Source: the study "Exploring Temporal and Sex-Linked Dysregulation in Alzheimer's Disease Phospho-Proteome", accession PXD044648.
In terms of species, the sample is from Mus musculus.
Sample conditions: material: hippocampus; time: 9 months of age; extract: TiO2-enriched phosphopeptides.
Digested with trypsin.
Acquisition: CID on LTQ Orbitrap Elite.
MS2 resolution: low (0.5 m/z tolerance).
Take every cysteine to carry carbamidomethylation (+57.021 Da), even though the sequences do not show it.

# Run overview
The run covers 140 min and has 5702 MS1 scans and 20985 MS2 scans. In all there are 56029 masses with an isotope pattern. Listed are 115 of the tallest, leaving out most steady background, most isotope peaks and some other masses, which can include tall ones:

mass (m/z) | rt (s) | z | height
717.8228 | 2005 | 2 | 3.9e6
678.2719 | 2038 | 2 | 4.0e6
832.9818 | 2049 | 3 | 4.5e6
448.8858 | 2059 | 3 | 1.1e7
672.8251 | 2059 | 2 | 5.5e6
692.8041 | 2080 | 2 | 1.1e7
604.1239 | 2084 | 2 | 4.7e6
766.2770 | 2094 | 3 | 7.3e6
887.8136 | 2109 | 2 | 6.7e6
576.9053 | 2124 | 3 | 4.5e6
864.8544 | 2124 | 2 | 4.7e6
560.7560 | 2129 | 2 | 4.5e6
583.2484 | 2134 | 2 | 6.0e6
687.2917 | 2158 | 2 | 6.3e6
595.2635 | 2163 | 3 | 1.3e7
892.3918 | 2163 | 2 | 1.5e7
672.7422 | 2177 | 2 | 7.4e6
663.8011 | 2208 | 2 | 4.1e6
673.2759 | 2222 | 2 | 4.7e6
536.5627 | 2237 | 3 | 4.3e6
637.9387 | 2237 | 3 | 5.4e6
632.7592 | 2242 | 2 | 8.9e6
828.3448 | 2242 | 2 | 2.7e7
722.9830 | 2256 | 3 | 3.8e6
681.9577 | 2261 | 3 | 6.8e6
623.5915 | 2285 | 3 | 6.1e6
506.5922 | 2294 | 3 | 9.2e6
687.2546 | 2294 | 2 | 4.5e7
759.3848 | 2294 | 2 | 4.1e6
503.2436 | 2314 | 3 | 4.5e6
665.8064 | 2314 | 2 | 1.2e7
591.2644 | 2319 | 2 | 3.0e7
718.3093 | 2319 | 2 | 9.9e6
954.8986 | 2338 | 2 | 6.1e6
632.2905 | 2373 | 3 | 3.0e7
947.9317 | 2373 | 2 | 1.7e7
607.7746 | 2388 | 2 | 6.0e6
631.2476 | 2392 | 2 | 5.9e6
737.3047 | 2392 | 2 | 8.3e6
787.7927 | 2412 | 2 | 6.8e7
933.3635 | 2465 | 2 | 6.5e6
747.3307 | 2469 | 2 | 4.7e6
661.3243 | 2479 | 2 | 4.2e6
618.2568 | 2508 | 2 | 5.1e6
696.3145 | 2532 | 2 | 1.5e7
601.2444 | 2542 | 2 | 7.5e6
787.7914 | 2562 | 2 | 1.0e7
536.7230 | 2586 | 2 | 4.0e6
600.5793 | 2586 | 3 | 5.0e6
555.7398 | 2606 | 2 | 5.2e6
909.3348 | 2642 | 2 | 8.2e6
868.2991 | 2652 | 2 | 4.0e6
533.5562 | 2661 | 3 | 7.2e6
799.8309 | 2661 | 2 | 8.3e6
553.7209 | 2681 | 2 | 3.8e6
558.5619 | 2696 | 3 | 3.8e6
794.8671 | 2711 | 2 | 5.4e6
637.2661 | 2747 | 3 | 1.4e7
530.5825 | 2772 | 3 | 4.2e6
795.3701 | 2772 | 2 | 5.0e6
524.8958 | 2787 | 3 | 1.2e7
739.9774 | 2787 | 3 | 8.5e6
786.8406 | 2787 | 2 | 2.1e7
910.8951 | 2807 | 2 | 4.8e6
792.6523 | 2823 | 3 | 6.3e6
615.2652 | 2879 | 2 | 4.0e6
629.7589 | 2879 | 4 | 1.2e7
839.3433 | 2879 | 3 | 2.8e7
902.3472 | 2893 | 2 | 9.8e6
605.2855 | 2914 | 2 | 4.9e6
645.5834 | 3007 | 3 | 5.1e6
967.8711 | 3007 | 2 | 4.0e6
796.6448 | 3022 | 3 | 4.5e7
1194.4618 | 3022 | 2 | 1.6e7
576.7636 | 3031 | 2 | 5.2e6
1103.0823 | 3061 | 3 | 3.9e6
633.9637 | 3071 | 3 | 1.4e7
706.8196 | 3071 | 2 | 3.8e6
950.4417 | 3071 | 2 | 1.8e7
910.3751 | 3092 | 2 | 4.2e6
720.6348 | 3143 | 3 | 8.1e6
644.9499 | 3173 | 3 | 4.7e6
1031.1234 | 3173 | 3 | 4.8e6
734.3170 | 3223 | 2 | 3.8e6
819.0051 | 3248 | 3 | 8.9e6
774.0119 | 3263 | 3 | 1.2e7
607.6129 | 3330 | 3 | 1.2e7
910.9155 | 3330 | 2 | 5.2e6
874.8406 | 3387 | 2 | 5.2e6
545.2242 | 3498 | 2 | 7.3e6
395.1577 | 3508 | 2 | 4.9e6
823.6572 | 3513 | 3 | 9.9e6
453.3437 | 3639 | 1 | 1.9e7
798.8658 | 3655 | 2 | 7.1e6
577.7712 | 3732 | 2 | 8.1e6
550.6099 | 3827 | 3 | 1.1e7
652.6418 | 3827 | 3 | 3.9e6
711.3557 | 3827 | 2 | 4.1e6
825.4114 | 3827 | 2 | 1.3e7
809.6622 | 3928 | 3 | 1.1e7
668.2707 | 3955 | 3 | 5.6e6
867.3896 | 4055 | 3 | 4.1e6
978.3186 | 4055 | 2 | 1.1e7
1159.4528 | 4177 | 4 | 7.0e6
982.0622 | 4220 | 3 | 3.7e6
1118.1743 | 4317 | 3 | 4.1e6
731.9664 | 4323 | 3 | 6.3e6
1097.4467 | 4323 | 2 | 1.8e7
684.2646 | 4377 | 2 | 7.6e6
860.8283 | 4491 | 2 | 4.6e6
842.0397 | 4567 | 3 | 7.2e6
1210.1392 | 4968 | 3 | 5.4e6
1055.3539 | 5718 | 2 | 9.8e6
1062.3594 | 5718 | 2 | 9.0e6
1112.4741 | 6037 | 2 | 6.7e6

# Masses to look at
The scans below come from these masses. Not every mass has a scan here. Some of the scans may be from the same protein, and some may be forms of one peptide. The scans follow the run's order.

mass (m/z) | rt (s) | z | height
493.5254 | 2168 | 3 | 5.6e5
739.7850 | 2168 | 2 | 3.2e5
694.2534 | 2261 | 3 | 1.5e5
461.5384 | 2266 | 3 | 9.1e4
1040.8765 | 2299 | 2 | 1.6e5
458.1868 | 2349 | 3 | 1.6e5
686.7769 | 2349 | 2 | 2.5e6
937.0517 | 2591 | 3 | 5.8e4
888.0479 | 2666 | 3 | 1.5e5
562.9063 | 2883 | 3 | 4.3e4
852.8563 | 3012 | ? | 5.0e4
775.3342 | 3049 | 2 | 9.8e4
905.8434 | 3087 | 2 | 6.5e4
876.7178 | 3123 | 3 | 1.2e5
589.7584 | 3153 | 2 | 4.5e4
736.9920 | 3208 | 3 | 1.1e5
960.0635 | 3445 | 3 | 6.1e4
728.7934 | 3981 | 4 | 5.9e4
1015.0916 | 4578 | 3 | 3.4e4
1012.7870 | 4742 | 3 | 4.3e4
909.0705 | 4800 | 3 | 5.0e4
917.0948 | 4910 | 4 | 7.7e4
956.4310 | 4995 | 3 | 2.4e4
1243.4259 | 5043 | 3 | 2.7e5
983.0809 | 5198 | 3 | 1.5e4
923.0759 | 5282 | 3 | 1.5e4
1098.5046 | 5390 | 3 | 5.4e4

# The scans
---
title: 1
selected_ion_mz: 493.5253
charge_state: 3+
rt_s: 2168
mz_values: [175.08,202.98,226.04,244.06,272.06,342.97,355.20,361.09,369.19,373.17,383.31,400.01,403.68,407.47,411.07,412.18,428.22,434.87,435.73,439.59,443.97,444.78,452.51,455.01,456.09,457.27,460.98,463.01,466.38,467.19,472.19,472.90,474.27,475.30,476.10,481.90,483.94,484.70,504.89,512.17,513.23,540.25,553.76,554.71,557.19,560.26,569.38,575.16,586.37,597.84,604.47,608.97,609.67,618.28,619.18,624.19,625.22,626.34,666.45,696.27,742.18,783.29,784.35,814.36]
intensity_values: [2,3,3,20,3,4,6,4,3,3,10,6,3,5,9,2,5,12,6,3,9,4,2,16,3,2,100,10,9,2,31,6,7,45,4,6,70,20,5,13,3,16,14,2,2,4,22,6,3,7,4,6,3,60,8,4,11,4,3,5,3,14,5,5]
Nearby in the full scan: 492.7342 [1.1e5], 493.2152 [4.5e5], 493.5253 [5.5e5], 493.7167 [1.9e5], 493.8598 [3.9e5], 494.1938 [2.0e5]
Ion assignments: 460.98 parent-H3PO4^3, 618.28 b10^2, 569.38 b10-H3PO4^2, 244.06 y2 or b4^2, 540.25 y9^2, 553.76 b9^2, 597.84 y10^2, 575.16 y5, 400.01 b3, 504.89 b9-H3PO4^2, 428.22 y7^2, 624.19 b5, 403.68 b7-H3PO4^2, 373.17 y3, 742.18 y6
Candidates, best first:
1) M(+15.99)HDSHLS(+79.97)SDEPK 95%
Protein: Excitatory amino acid transporter 2 (Slc1a2, P43006)

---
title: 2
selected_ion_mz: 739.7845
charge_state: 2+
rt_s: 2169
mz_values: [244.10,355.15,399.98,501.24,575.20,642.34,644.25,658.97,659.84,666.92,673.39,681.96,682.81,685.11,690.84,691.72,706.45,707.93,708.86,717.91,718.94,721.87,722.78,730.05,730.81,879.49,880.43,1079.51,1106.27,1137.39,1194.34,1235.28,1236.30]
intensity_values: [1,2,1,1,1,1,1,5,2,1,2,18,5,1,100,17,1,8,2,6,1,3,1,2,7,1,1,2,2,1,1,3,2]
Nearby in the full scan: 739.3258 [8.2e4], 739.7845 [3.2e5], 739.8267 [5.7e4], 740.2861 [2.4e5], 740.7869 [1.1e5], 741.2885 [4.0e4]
Ion assignments: 690.84 parent-H3PO4^2, 730.81 parent-H2O^2, 1235.28 b10, 355.15 y3-H2O, 1236.30 b10 isotope, 1106.27 b9, 644.25 y6-H3PO4, 244.10 y2, 1137.39 b10-H3PO4
Candidates, best first:
1) M(+15.99)HDSHLS(+79.97)SDEPK 65%
2) M(+15.99)HDS(+79.97)HLSSDEPK 25%
3) M(+15.99)HDSHLSS(+79.97)DEPK 5%
Protein: Excitatory amino acid transporter 2 (Slc1a2, P43006)

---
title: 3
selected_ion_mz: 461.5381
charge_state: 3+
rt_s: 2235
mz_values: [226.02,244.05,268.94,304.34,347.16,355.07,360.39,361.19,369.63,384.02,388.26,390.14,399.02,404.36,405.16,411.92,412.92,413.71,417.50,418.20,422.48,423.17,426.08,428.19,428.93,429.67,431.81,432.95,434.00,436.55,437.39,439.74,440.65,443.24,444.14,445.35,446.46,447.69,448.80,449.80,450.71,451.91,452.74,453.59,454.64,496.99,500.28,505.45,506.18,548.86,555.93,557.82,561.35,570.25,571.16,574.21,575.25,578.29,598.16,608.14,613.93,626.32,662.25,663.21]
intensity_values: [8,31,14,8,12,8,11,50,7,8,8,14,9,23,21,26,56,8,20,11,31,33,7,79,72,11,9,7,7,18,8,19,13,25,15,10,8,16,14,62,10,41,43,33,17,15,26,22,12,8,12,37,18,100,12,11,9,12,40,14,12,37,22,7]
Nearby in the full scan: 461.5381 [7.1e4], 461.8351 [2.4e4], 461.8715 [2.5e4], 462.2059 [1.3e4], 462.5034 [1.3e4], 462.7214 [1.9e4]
Ion assignments: 570.25 b10^2, 361.19 b6^2, 557.82 y10^2, 626.32 y11^2, 244.05 y2, 500.28 y9^2, 662.25 y6, 608.14 b5, 388.26 y7^2, 384.02 b3, 663.21 y6 isotope
Candidates, best first:
1) MHDSHLSSDEPK 99%
Protein: Excitatory amino acid transporter 2 (Slc1a2, P43006)

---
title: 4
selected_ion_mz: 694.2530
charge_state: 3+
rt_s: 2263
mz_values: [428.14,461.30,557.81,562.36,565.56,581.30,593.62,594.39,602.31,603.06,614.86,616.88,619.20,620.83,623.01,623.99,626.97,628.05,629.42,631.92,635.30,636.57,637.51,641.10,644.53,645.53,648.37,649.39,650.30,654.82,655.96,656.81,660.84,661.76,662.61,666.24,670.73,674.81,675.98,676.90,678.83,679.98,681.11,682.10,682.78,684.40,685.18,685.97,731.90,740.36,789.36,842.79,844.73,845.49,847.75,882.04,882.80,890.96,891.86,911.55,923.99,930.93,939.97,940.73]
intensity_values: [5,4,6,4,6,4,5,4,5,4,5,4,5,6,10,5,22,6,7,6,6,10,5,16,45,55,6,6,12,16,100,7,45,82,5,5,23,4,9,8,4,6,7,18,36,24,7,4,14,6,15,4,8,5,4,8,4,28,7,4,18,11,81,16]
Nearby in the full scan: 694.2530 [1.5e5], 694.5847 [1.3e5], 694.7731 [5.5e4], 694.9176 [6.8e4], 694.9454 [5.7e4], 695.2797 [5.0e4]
Ion assignments: 661.76 parent-H3PO4^3, 939.97 y17^2, 682.78 y13-H3PO4^2, 890.96 y17-H3PO4^2, 670.73 y18^3, 626.97 y17^3, 789.36 y14^2, 731.90 y13^2, 930.93 y17-H2O^2, 619.20 b6
Candidates, best first:
1) AMGDEDS(+79.97)GDSDTS(+79.97)PKPSPK 35%
2) AMGDEDS(+79.97)GDSDTSPKPS(+79.97)PK 30%
3) AMGDEDSGDS(+79.97)DTS(+79.97)PKPSPK 5%
4) AMGDEDSGDS(+79.97)DTSPKPS(+79.97)PK 5%
5) another sequence or form 25%
Protein: Disks large-associated protein 1 (Dlgap1, Q9D415)

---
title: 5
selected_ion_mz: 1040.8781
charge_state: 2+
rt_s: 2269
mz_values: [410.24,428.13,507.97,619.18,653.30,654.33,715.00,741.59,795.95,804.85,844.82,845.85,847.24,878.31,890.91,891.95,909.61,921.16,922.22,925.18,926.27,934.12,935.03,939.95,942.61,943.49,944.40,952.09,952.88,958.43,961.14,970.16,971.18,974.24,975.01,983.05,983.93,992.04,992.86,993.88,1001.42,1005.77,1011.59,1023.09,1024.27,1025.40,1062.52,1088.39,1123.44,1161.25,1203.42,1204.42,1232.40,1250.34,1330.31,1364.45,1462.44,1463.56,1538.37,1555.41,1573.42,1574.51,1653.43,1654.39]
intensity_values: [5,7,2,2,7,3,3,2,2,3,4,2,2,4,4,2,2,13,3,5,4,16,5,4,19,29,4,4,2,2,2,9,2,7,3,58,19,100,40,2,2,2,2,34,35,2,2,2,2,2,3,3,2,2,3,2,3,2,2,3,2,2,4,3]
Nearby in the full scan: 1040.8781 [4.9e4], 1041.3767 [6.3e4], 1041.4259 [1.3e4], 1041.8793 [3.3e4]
Ion assignments: 992.04 parent-H3PO4^2, 410.24 y4-H3PO4, 939.95 y17^2, 890.91 y17-H3PO4^2, 1653.43 b16-NH3, 878.31 b9, 1203.42 y10, 1462.44 y13, 1555.41 b15-H2O, 1330.31 b13-H2O, 804.85 y15-H3PO4^2, 1654.39 b16-NH3 isotope, 1364.45 y13-H3PO4, 1250.34 b13-H3PO4, 1001.42 y8, 1463.56 y13 isotope
Candidates, best first:
1) AMGDEDSGDSDTS(+79.97)PKPS(+79.97)PK 25%
2) AMGDEDS(+79.97)GDSDTS(+79.97)PKPSPK 20%
3) AMGDEDSGDSDT(+79.97)S(+79.97)PKPSPK 15%
4) AMGDEDSGDS(+79.97)DTS(+79.97)PKPSPK 15%
5) another sequence or form 25%
Protein: Disks large-associated protein 1 (Dlgap1, Q9D415), if the peptide is right

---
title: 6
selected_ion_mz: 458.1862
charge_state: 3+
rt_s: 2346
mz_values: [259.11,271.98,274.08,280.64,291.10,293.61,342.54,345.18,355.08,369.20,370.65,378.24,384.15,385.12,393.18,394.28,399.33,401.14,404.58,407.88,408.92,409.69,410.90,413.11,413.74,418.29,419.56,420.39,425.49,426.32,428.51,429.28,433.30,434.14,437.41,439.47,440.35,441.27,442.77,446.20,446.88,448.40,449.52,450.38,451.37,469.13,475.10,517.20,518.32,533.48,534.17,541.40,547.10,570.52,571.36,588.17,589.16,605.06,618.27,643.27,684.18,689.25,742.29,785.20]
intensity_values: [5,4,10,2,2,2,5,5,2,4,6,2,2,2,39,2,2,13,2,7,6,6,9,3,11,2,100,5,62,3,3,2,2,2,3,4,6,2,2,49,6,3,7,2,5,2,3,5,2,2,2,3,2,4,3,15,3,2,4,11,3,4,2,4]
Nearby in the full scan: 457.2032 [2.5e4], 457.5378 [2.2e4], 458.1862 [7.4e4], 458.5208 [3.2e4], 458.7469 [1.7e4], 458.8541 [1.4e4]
Ion assignments: 419.56 b7-H2O^2, 425.49 parent-H3PO4^3, 393.18 y7^2, 588.17 b5, 401.14 b3-NH3 or y8-H3PO4^2, 274.08 y3-NH3, 517.20 y5, 785.20 y7, 689.25 b6, 589.16 b5 isotope, 684.18 y6, 475.10 b4, 291.10 y3, 518.32 y5 isotope
Candidates, best first:
1) QCEGITS(+79.97)PEGSK 99%
Protein: Protein phosphatase methylesterase 1 (Ppme1, Q8BVQ5)

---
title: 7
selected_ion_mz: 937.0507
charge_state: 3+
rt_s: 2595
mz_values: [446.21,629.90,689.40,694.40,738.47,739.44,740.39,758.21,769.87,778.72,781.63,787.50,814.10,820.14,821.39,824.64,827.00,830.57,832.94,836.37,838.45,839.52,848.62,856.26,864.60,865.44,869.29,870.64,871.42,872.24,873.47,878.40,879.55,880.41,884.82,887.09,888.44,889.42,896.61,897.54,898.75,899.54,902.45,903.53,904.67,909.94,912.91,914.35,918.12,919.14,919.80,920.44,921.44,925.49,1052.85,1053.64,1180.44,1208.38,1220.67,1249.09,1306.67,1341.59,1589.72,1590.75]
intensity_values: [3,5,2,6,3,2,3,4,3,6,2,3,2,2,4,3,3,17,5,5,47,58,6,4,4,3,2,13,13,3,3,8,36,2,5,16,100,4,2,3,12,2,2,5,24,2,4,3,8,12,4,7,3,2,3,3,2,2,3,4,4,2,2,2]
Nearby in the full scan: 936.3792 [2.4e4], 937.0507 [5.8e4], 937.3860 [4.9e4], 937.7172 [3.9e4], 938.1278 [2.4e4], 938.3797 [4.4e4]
Ion assignments: 838.45 y24-H3PO4^3, 904.67 parent-H3PO4^3, 920.44 b10-H3PO4, 629.90 y11^2, 1249.09 y23^2, 1052.85 y19^2, 921.44 b10-H3PO4 isotope, 1220.67 y22^2
Candidates, best first:
1) VVNGPAS(+79.97)PSESTSEEPGSQPEHS(+79.97)PSR 55%
2) VVNGPAS(+79.97)PSESTSEEPGSQPEHSPS(+79.97)R 15%
3) VVNGPAS(+79.97)PSESTSEEPGS(+79.97)QPEHSPSR 10%
4) another sequence or form 20%
Protein: Kinase non-catalytic C-lobe domain-containing protein 1 (Kndc1, Q0KK55), if the peptide is right

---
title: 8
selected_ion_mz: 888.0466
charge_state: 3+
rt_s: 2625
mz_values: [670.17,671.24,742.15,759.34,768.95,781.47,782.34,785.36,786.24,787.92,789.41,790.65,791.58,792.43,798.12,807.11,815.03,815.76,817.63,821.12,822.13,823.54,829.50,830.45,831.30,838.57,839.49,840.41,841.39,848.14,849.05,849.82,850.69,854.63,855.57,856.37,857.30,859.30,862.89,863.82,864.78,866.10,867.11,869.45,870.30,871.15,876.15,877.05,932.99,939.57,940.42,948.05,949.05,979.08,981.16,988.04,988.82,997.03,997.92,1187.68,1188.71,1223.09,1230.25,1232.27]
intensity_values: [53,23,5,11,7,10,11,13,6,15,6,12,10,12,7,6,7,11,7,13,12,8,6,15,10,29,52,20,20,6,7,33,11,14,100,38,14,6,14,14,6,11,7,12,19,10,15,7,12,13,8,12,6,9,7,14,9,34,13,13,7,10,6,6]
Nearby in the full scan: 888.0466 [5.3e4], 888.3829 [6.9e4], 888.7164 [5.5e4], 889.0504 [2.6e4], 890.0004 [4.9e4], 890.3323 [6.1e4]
Ion assignments: 855.57 parent-H3PO4^3, 670.17 y6 or b12^2, 997.03 b17^2, 841.39 y14^2, 785.36 b7, 939.57 y16^2, 1187.68 y20^2, 948.05 b17-H3PO4^2, 932.99 b16^2, 1223.09 b21^2, 768.95 b14-H3PO4^2, 786.24 b7 isotope
Candidates, best first:
1) SNSPENRVPTQQS(+79.97)EDDQPPEEAK 70%
2) SNSPENRVPT(+79.97)QQSEDDQPPEEAK 10%
3) SNS(+79.97)PENRVPTQQSEDDQPPEEAK 10%
4) another sequence or form 10%
Protein: 480-kDa ankyrinG (Ank3, W6PPR4)

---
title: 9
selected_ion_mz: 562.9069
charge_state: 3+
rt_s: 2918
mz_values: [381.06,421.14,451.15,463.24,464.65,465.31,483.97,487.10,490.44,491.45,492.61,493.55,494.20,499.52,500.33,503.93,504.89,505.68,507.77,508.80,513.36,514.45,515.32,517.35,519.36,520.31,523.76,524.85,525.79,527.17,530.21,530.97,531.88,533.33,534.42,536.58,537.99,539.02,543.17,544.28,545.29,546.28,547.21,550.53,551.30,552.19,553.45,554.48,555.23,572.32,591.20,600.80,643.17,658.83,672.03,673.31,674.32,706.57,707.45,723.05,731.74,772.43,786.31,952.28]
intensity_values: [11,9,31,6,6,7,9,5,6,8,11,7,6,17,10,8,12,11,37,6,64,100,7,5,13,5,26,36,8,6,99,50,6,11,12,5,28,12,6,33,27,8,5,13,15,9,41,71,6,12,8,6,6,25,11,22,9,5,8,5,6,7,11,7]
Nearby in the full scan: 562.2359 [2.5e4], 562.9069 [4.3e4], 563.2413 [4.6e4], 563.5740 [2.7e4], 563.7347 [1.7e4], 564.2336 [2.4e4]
Ion assignments: 530.21 parent-H3PO4^3, 507.77 b8^2, 544.28 y5, 451.15 b7^2 or y8^2, 673.31 y6, 572.32 b9^2, 786.31 b6 or y7, 674.32 y6 isotope, 591.20 b5-H3PO4, 600.80 b10^2, 731.74 y12^2
Candidates, best first:
1) SHCHS(+79.97)PDIEGLQAR 80%
2) S(+79.97)HCHSPDIEGLQAR 20%
Protein: FLYWCH-type zinc finger-containing protein 1 (Flywch1, Q8CI03)

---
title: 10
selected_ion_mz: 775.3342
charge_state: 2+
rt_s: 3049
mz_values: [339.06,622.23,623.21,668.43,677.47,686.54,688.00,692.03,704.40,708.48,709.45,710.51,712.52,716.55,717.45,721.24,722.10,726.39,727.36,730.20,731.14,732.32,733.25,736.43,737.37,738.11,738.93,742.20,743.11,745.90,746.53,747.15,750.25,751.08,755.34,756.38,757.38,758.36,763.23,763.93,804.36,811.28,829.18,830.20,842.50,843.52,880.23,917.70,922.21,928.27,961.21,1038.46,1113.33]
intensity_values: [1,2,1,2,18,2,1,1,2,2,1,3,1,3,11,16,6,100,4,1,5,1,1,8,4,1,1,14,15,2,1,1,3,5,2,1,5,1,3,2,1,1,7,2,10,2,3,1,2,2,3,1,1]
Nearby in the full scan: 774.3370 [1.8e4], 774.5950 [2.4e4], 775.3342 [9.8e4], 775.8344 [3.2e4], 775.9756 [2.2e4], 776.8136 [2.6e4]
Ion assignments: 726.39 parent-H3PO4^2, 721.24 b7, 829.18 y7, 722.10 b7 isotope, 830.20 y7 isotope
Candidates, best first:
1) RLS(+79.97)GGAVPSAS(+79.97)MTR 45%
2) RLS(+79.97)GGAVPS(+79.97)ASMTR 30%
3) RLS(+79.97)GGAVPSASMT(+79.97)R 15%
Protein: Protein NDRG4 (Ndrg4, Q8BTG7)

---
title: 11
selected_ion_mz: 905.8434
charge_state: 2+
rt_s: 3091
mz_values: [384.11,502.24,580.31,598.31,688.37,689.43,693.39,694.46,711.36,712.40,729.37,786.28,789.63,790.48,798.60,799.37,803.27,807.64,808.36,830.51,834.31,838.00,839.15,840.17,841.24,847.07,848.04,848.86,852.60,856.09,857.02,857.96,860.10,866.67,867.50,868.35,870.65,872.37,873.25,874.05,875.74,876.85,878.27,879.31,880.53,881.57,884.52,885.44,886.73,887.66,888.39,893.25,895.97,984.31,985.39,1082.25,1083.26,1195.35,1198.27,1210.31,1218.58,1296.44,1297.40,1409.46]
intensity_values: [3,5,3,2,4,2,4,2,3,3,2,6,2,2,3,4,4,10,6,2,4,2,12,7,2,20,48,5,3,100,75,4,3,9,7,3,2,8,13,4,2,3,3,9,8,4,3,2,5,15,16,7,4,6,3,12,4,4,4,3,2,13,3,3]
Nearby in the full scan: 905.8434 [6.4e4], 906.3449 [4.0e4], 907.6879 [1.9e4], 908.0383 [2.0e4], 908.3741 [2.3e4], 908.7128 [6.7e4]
Ion assignments: 1296.44 y10, 1082.25 y8, 984.31 y8-H3PO4, 786.28 y6, 803.27 y7-H3PO4, 688.37 y6-H3PO4, 1195.35 y9, 1083.26 y8 isotope, 384.11 b4-H2O, 712.40 b7-NH3, 1297.40 y10 isotope, 711.36 b7-H2O, 985.39 y8-H3PO4 isotope, 1409.46 y11, 689.43 y6-H3PO4 isotope, 729.37 b7
Candidates, best first:
1) ENSALTLT(+79.97)DS(+79.97)DNENK 99%
Protein: Teneurin-2 (Tenm2, Q9WTS5)

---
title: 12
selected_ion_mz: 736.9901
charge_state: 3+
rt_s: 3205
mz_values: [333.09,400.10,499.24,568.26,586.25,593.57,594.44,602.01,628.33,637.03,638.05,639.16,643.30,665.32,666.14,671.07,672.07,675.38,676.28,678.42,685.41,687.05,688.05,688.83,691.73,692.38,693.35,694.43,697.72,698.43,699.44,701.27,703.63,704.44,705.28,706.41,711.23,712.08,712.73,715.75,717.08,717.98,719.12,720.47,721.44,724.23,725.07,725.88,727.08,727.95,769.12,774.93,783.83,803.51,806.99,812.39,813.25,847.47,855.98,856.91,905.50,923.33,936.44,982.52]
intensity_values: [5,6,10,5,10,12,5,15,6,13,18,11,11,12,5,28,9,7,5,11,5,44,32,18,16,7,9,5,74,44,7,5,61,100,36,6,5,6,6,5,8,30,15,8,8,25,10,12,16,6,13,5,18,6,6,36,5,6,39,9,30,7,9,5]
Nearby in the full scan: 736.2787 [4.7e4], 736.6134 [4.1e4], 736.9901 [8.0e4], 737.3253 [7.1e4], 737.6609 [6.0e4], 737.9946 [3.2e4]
Ion assignments: 704.44 parent-H3PO4^3, 687.05 y13^2, 855.98 y17^2, 812.39 y16^2, 905.50 y18^2, 783.83 y15^2, 638.05 y13-H3PO4^2, 602.01 y11^2, 769.12 y7, 643.30 b8, 499.24 b6, 586.25 b7, 936.44 b11, 806.99 y17-H3PO4^2, 400.10 b5, 568.26 b7-H2O, 685.41 b15^2, 333.09 y3
Candidates, best first:
1) AAASVVSGPPVASDCAS(+79.97)PGDSAR 75%
2) AAASVVSGPPVAS(+79.97)DCASPGDSAR 10%
3) another sequence or form 15%
Protein: Caskin-1 (Caskin1, Q6P9K8)

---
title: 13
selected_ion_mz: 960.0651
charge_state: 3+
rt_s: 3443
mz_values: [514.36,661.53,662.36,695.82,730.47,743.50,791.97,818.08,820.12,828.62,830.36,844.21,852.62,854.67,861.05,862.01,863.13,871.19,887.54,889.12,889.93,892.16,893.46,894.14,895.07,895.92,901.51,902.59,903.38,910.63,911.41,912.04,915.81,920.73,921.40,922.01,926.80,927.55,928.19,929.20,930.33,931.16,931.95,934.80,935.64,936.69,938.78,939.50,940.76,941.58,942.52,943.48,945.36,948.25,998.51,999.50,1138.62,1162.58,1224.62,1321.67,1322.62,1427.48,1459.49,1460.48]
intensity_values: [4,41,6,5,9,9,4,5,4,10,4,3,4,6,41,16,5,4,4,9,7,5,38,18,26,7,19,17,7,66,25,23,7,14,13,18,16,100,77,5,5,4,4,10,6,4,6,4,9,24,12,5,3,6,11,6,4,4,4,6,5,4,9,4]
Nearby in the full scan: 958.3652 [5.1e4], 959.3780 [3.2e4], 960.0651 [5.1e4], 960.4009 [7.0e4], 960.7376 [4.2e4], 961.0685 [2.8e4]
Ion assignments: 927.55 parent-H3PO4^3, 910.63 y18-H3PO4^2, 661.53 y13^2, 861.05 y23^3 or y24-H3PO4^3, 893.46 y24^3, 901.51 y9, 998.51 y10, 1459.49 b13-H3PO4, 940.76 b16^2 or b17-H3PO4^2, 730.47 b13-H3PO4^2, 743.50 y7, 1321.67 y13, 999.50 y10 isotope, 892.16 b16-H3PO4^2, 1322.62 y13 isotope, 830.36 y8, 1224.62 y12, 1460.48 b13-H3PO4 isotope
Candidates, best first:
1) AEPHS(+79.97)EDDSRDAS(+79.97)PPEPASPTIGLDK 65%
2) AEPHSEDDS(+79.97)RDAS(+79.97)PPEPASPTIGLDK 20%
3) another sequence or form 15%
Protein: Sterile alpha motif domain-containing protein 14 (Samd14, Q8K070)

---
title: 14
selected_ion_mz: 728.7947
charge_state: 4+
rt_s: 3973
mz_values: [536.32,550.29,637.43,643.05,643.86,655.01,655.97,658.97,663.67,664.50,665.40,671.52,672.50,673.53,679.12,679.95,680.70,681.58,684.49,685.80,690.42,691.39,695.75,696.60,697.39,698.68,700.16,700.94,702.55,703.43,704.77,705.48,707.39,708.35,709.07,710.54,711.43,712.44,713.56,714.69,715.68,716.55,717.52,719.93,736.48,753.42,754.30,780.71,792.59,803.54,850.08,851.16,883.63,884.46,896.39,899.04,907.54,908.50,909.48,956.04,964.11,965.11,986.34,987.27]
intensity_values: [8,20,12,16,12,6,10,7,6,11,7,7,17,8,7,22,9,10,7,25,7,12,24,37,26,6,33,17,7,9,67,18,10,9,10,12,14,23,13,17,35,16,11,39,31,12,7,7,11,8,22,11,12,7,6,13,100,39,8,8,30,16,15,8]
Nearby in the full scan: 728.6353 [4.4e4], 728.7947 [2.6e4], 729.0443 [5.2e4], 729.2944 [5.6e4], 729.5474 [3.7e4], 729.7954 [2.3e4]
Ion assignments: 907.54 y16^2, 704.77 parent-H3PO4^4, 736.48 y13^2, 964.11 y17^2, 850.08 y15^2, 672.50 b12-H3PO4^2, 986.34 b8, 710.54 y6, 987.27 b8 isotope, 896.39 y8
Candidates, best first:
1) MNCS(+79.97)PTSQIDNIGEEEMDASTTHHK 80%
2) MNCSPTS(+79.97)QIDNIGEEEMDASTTHHK 15%
3) MNCSPT(+79.97)SQIDNIGEEEMDASTTHHK 5%
Protein: RAC-gamma serine/threonine-protein kinase (Akt3, Q9WUA6)

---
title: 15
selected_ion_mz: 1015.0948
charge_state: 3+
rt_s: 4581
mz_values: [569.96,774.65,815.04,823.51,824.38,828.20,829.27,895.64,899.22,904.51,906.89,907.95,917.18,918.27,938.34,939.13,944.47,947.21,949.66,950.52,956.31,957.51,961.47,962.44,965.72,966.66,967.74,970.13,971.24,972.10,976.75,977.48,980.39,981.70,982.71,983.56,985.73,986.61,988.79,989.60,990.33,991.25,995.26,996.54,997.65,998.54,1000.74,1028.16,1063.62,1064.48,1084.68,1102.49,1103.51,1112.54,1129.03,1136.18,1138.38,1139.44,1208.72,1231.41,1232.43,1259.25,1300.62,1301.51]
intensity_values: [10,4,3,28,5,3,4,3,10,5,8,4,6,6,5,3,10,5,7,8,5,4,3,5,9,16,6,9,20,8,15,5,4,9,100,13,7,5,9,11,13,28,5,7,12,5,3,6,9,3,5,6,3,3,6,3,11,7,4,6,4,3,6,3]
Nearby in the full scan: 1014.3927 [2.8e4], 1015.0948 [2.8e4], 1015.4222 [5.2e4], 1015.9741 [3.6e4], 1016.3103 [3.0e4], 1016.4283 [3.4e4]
Ion assignments: 982.71 parent-H3PO4^3, 823.51 y15^2, 971.24 y17^2 or b9-H2O, 1138.38 y10, 989.60 b9, 569.96 y10^2, 899.22 y7, 944.47 b17-H2O^2, 1063.62 y19^2, 988.79 b19-H3PO4^2, 970.13 y8, 906.89 y16^2, 1139.44 y10 isotope, 1300.62 b12-H3PO4, 1231.41 b11, 1129.03 y20^2, 1102.49 b10, 918.27 b8, 904.51 b17-H3PO4^2, 1232.43 b11 isotope, 828.20 y6, 1103.51 b10 isotope, 1301.51 b12-H3PO4 isotope
Candidates, best first:
1) TPQSLEMMAIES(+79.97)PPPSEPAAAECQS(+79.97)PK 85%
2) another sequence or form 15%
Protein: Caskin-1 (Caskin1, Q6P9K8)

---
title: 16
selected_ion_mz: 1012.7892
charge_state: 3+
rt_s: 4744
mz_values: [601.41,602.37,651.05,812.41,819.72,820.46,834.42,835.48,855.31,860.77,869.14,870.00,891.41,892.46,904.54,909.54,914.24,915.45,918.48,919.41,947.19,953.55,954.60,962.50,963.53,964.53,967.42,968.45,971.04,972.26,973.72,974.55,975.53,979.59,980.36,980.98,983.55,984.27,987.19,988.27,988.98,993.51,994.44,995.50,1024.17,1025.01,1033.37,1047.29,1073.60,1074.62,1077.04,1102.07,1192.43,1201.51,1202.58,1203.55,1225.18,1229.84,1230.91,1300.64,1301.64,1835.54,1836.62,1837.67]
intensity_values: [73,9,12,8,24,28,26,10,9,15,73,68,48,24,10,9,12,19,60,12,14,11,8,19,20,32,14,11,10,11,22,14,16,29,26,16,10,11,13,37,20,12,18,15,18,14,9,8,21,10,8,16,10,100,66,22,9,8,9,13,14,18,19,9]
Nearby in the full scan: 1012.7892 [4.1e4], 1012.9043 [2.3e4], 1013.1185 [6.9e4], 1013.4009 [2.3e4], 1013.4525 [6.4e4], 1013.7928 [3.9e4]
Ion assignments: 1201.51 y12, 869.14 b14^2, 601.41 y12^2, 1202.58 y12 isotope, 918.48 b15^2, 891.41 y8, 834.42 y7, 819.72 b14-H3PO4^2 or y16-H2O^2, 892.46 y8 isotope, 1073.60 b19^2, 988.98 b18-H3PO4^2, 962.50 y9, 1836.62 b15 isotope, 1835.54 b15, 1102.07 b20^2, 1300.64 y13, 651.05 y13^2, 993.51 b17-H2O^2, 953.55 b17-H3PO4^2, 835.48 y7 isotope, 1033.37 y10, 909.54 b15-H2O^2, 1225.18 y22^2, 812.41 b13^2, 1077.04 y20^2
Candidates, best first:
1) YAAS(+79.97)DS(+79.97)EPERDELLVPAAAGPYATVQR 90%
Protein: Caskin-1 (Caskin1, Q6P9K8)

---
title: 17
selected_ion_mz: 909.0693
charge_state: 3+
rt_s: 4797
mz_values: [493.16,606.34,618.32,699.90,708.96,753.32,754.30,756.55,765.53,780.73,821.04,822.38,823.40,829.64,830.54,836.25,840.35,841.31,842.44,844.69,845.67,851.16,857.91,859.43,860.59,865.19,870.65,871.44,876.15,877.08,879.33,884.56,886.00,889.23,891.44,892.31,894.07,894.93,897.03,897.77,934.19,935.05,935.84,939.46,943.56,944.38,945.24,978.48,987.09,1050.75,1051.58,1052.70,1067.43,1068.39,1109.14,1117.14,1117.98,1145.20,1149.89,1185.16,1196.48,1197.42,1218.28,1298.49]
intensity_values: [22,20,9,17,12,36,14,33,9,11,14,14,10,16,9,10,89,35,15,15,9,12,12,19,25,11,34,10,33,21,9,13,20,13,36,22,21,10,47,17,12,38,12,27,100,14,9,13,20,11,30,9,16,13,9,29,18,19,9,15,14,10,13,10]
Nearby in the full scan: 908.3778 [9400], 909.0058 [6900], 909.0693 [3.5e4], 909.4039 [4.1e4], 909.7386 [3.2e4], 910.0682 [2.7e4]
Ion assignments: 943.56 b17^2, 840.35 y8, 753.32 y7, 841.31 y8 isotope, 756.55 b14-H2O^2, 876.15 parent-H3PO4^3, 1051.58 b19-H2O^2, 1117.14 b20^2, 939.46 y9, 493.16 y5, 894.07 b16^2, 606.34 y6, 987.09 b18^2, 699.90 b13-H2O^2, 1067.43 y10 or b10-H2O, 1196.48 y11, 822.38 y8-H2O, 821.04 y15^2 or b15-H2O^2, 1218.28 b22^2, 708.96 b13^2, 1197.42 y11 isotope, 765.53 b14^2
Candidates, best first:
1) QPPS(+79.97)PQGSPEDDTLEQVSFLDSSGK 70%
2) QPPSPQGS(+79.97)PEDDTLEQVSFLDSSGK 20%
Protein: 480-kDa ankyrinG (Ank3, W6PPR4)

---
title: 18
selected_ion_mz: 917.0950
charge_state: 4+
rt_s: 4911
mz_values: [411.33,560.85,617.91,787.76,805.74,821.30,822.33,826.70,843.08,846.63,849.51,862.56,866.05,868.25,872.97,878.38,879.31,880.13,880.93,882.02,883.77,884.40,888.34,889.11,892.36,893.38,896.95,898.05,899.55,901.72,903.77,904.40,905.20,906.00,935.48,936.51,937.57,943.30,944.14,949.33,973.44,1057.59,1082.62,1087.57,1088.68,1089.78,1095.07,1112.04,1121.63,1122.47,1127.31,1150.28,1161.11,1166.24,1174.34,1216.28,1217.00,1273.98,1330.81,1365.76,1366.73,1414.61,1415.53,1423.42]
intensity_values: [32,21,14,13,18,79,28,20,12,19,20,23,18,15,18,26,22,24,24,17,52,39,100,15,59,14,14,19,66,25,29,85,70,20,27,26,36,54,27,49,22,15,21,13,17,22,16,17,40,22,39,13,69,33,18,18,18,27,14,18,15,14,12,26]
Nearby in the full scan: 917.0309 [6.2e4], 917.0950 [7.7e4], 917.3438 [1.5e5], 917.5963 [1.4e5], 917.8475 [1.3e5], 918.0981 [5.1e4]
Ion assignments: 888.34 b24-H3PO4^3 or y7-H2O, 892.36 b16^2, 884.40 y14^2, 1057.59 y27^3, 1150.28 y9, 1087.57 b20-H3PO4^2
Candidates, best first:
1) MHNLHGTRPS(+79.97)PSEGSDDDEEDEDEEDEEEQK 75%
2) another sequence or form 25%

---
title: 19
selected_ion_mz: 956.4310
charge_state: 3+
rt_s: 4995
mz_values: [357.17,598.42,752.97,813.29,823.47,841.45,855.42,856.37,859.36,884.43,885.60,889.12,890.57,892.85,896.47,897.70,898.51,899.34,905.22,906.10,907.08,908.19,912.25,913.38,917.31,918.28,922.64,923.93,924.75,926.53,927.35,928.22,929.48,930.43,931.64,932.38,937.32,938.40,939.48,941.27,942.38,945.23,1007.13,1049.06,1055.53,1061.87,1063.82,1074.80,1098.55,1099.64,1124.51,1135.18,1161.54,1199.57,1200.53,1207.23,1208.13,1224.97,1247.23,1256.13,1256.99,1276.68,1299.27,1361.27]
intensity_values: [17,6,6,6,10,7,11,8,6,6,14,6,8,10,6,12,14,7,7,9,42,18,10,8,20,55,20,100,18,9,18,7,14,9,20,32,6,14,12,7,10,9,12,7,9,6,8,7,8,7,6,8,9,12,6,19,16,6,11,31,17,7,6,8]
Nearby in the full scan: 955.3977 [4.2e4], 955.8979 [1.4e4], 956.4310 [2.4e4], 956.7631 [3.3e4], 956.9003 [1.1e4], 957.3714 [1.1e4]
Ion assignments: 923.93 parent-H3PO4^3, 907.08 y16^2, 1256.13 b22^2, 931.64 y8, 922.64 y17-H3PO4^2, 1207.23 b22-H3PO4^2, 357.17 y3, 1199.57 b21^2, 1007.13 y18^2, 855.42 b7 or b16-H3PO4^2, 1247.23 b22-H2O^2, 823.47 y15^2, 926.53 b8, 1055.53 b9, 1161.54 y10, 1361.27 b24^2, 1135.18 b20^2, 1276.68 y11, 1049.06 b18^2, 1124.51 b10-H3PO4, 752.97 b13^2
Candidates, best first:
1) REDLLDLAES(+79.97)PNASDTECGDEIPLK 95%
Protein: GRAM domain-containing protein 4 (Gramd4, Q8CB44)

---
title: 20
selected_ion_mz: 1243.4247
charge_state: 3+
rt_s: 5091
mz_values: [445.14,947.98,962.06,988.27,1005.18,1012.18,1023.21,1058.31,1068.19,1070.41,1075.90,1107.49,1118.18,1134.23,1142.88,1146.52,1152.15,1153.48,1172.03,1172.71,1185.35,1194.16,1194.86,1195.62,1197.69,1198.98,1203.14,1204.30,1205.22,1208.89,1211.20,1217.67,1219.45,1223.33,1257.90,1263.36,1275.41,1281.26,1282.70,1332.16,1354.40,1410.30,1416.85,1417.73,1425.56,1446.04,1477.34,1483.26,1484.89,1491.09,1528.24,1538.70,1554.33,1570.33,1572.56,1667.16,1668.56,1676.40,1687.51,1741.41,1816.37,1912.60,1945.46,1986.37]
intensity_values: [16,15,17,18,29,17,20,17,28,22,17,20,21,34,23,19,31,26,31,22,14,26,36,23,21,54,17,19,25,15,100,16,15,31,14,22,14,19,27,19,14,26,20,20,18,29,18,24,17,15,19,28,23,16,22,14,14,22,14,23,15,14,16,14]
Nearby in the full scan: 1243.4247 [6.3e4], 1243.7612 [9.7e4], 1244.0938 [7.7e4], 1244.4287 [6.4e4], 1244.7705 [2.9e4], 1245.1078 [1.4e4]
Ion assignments: 1211.20 parent-H3PO4^3, 1134.23 y9-H2O or y18-H2O^2, 1152.15 y9, 1005.18 y8-H2O, 1410.30 y11, 1554.33 b13-H2O, 1263.36 y10-H2O, 1676.40 b27^2, 1572.56 b13, 1023.21 y8, 1281.26 y10, 445.14 b4-H3PO4, 1945.46 b16, 1816.37 b15, 1687.51 b14, 1668.56 y13, 1667.16 b27-H2O^2, 1912.60 y15
Candidates, best first:
1) VYS(+79.97)LPDGTFS(+79.97)SEEDEEDEEEEEEEEEEEET 25%
2) VYS(+79.97)LPDGTFSS(+79.97)EEDEEDEEEEEEEEEEEET 20%
3) VYSLPDGTFS(+79.97)S(+79.97)EEDEEDEEEEEEEEEEEET 15%
4) VYSLPDGT(+79.97)FS(+79.97)SEEDEEDEEEEEEEEEEEET 10%
5) another sequence or form 30%
Protein: Eukaryotic translation initiation factor 3 subunit D (Eif3d, O70194), if the peptide is right

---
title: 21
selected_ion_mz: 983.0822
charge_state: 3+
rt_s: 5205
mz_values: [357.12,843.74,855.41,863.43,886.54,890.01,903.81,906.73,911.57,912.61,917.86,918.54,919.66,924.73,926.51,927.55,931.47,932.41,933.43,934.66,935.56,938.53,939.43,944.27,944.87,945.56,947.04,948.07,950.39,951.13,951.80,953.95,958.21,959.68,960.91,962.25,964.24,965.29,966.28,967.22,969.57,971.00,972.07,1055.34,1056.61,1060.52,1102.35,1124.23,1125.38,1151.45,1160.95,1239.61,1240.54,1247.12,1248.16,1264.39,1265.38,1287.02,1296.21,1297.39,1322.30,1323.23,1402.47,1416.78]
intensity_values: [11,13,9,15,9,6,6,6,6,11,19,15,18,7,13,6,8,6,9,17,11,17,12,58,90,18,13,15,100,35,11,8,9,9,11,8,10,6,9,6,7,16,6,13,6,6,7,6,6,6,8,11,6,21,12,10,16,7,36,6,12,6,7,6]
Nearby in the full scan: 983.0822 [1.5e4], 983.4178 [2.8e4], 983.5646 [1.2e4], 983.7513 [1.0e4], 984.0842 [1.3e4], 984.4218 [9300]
Relative to scan 19, this peptide measures about 79.95 Da heavier. The peaks in common include scan 19's b8, b9, y3 and y8. Moved by the same mass, divided by the ion's charge: that scan's b21^2 to 1239.61, b22^2 to 1296.21, y15^2 to 863.43, y16^2 to 947.04.
Ion assignments: 950.39 parent-H3PO4^3, 944.87 b16^2, 1296.21 b22^2, 1247.12 b22-H3PO4^2, 863.43 y15^2, 926.51 b8, 947.04 y16^2, 1055.34 b9, 1239.61 b21^2, 357.12 y3, 855.41 b7, 931.47 y8, 1160.95 y20^2, 1287.02 b22-H2O^2, 1060.52 y9, 927.55 b8 isotope, 932.41 y8 isotope
Candidates, best first:
1) REDLLDLAES(+79.97)PNAS(+79.97)DTECGDEIPLK 70%
2) REDLLDLAES(+79.97)PNASDT(+79.97)ECGDEIPLK 20%
Protein: GRAM domain-containing protein 4 (Gramd4, Q8CB44)

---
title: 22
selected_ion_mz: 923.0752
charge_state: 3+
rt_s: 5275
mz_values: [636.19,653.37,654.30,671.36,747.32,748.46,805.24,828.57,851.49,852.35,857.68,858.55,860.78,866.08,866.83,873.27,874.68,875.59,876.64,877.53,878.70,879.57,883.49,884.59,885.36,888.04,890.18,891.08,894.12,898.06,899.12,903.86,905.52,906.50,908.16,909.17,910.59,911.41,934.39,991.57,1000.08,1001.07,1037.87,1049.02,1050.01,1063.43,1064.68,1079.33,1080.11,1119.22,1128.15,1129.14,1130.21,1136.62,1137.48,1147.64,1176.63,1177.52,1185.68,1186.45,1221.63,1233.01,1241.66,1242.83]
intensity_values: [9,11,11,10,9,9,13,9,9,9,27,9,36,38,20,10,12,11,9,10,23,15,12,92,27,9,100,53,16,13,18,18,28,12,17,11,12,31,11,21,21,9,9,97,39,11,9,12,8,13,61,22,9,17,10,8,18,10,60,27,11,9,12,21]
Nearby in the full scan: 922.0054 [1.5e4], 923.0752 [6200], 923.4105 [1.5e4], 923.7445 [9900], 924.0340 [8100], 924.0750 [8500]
Ion assignments: 890.18 parent-H3PO4^3, 1049.02 y19^2, 1128.15 y21^2, 1185.68 y22^2, 653.37 y6-H3PO4 or b7-H2O, 671.36 b7
Candidates, best first:
1) GLNLDGTPALS(+79.97)TLGGFS(+79.97)PASKPSS(+79.97)PR 15%
2) GLNLDGTPALSTLGGFS(+79.97)PASKPS(+79.97)S(+79.97)PR 15%
3) GLNLDGTPALSTLGGFS(+79.97)PAS(+79.97)KPSS(+79.97)PR 10%
4) GLNLDGTPALST(+79.97)LGGFS(+79.97)PASKPSS(+79.97)PR 10%
5) another sequence or form 50%
Protein: Cyclin-L1 (Ccnl1, Q52KE7), if the peptide is right

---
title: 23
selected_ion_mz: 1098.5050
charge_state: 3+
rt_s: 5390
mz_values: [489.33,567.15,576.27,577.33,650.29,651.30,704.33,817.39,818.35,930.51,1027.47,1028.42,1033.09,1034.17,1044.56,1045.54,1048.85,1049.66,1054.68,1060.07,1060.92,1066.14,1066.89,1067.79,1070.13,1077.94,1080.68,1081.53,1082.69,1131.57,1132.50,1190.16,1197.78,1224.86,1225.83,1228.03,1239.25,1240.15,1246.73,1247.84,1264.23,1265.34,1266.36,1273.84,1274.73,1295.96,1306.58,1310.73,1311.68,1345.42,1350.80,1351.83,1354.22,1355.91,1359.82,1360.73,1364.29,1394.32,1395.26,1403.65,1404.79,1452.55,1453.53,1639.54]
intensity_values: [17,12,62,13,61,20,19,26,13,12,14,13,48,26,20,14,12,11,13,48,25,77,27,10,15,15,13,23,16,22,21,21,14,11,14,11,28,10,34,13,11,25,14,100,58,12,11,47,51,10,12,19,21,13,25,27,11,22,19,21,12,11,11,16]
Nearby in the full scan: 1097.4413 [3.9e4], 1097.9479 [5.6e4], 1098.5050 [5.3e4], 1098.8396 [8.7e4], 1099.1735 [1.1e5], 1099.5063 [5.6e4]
Ion assignments: 1066.14 parent-H3PO4^3, 576.27 y6, 650.29 b7-H2O, 1033.09 b21-H3PO4^2, 1310.73 b26-H3PO4^2, 1246.73 b25-H3PO4^2, 1239.25 b24^2, 817.39 y8, 1265.34 y24^2, 1359.82 b26^2, 1131.57 y11, 1394.32 b27-H2O^2, 1190.16 b24-H3PO4^2, 1354.22 b27-H3PO4^2, 1044.56 y10, 651.30 b7-H2O isotope, 704.33 y7, 489.33 y5, 1045.54 y10 isotope, 577.33 y6 isotope, 818.35 y8 isotope, 567.15 b6, 930.51 y9, 1295.96 b25^2, 1350.80 y27-H3PO4^2 or b26-H2O^2, 1306.58 b13-H2O, 1364.29 y26^2
Candidates, best first:
1) HSVTAATPPPS(+79.97)PTSGES(+79.97)GDLLSNLLQSPSSAK 35%
2) HSVTAATPPPS(+79.97)PTS(+79.97)GESGDLLSNLLQSPSSAK 15%
3) HSVTAAT(+79.97)PPPSPTSGES(+79.97)GDLLSNLLQSPSSAK 10%
4) HSVTAAT(+79.97)PPPS(+79.97)PTSGESGDLLSNLLQSPSSAK 10%
5) another sequence or form 30%
Protein: Exportin-6 (Xpo6, Q924Z6), if the peptide is right

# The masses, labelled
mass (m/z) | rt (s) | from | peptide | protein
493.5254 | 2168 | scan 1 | M(+15.99)HDSHLS(+79.97)SDEPK | Slc1a2
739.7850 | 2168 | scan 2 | M(+15.99)HDSHLS(+79.97)SDEPK (site uncertain) | Slc1a2
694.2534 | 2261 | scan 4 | AMGDEDS(+79.97)GDSDTS(+79.97)PKPSPK (site uncertain) | Dlgap1
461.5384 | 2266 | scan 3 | MHDSHLSSDEPK | Slc1a2
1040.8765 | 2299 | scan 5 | AMGDEDSGDSDTS(+79.97)PKPS(+79.97)PK (only a guess) | Dlgap1, if the peptide is right
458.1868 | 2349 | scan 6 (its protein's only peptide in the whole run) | QCEGITS(+79.97)PEGSK | Ppme1 (rests on one peptide)
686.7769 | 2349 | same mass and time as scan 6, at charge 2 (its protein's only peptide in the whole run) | QCEGITS(+79.97)PEGSK | Ppme1 (rests on one peptide)
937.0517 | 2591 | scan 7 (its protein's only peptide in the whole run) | VVNGPAS(+79.97)PSESTSEEPGSQPEHS(+79.97)PSR (uncertain) | Kndc1, if the peptide is right (rests on one peptide)
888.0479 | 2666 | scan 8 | SNSPENRVPTQQS(+79.97)EDDQPPEEAK (site uncertain) | Ank3
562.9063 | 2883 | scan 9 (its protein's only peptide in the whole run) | SHCHS(+79.97)PDIEGLQAR (site uncertain) | Flywch1 (rests on one peptide)
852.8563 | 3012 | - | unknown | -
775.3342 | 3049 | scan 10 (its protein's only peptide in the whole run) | RLS(+79.97)GGAVPSAS(+79.97)MTR (site uncertain) | Ndrg4 (rests on one peptide)
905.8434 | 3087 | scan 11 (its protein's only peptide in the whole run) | ENSALTLT(+79.97)DS(+79.97)DNENK | Tenm2 (rests on one peptide)
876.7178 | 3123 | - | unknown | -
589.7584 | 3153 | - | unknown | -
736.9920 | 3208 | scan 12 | AAASVVSGPPVASDCAS(+79.97)PGDSAR (site uncertain) | Caskin1
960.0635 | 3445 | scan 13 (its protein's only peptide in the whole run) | AEPHS(+79.97)EDDSRDAS(+79.97)PPEPASPTIGLDK (site uncertain) | Samd14 (rests on one peptide)
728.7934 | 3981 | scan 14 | MNCS(+79.97)PTSQIDNIGEEEMDASTTHHK (site uncertain) | Akt3
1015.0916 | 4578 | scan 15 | TPQSLEMMAIES(+79.97)PPPSEPAAAECQS(+79.97)PK | Caskin1
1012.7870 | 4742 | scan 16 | YAAS(+79.97)DS(+79.97)EPERDELLVPAAAGPYATVQR | Caskin1
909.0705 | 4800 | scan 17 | QPPS(+79.97)PQGSPEDDTLEQVSFLDSSGK (site uncertain) | Ank3
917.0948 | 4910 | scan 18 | MHNLHGTRPS(+79.97)PSEGSDDDEEDEDEEDEEEQK (uncertain) | -
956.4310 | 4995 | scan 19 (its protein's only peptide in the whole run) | REDLLDLAES(+79.97)PNASDTECGDEIPLK | Gramd4 (rests on one peptide)
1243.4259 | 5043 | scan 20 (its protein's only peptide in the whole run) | VYS(+79.97)LPDGTFS(+79.97)SEEDEEDEEEEEEEEEEEET (only a guess) | Eif3d, if the peptide is right (rests on one peptide)
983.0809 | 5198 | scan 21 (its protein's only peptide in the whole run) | REDLLDLAES(+79.97)PNAS(+79.97)DTECGDEIPLK (site uncertain) | Gramd4 (rests on one peptide)
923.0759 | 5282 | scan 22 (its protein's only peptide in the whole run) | GLNLDGTPALS(+79.97)TLGGFS(+79.97)PASKPSS(+79.97)PR (only a guess) | Ccnl1, if the peptide is right (rests on one peptide)
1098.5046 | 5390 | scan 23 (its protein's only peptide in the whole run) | HSVTAATPPPS(+79.97)PTSGES(+79.97)GDLLSNLLQSPSSAK (only a guess) | Xpo6, if the peptide is right (rests on one peptide)

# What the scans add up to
- Scans 8 and 17: 2 peptides of 480-kDa ankyrinG (Ank3, W6PPR4). These scans cover residues 2660-2682 and 3120-3144 of its 4332 residues.
- Scans 12, 15 and 16: 3 peptides of Caskin-1 (Caskin1, Q6P9K8). These scans cover residues 626-652, 888-914 and 1347-1369 of its 1431 residues.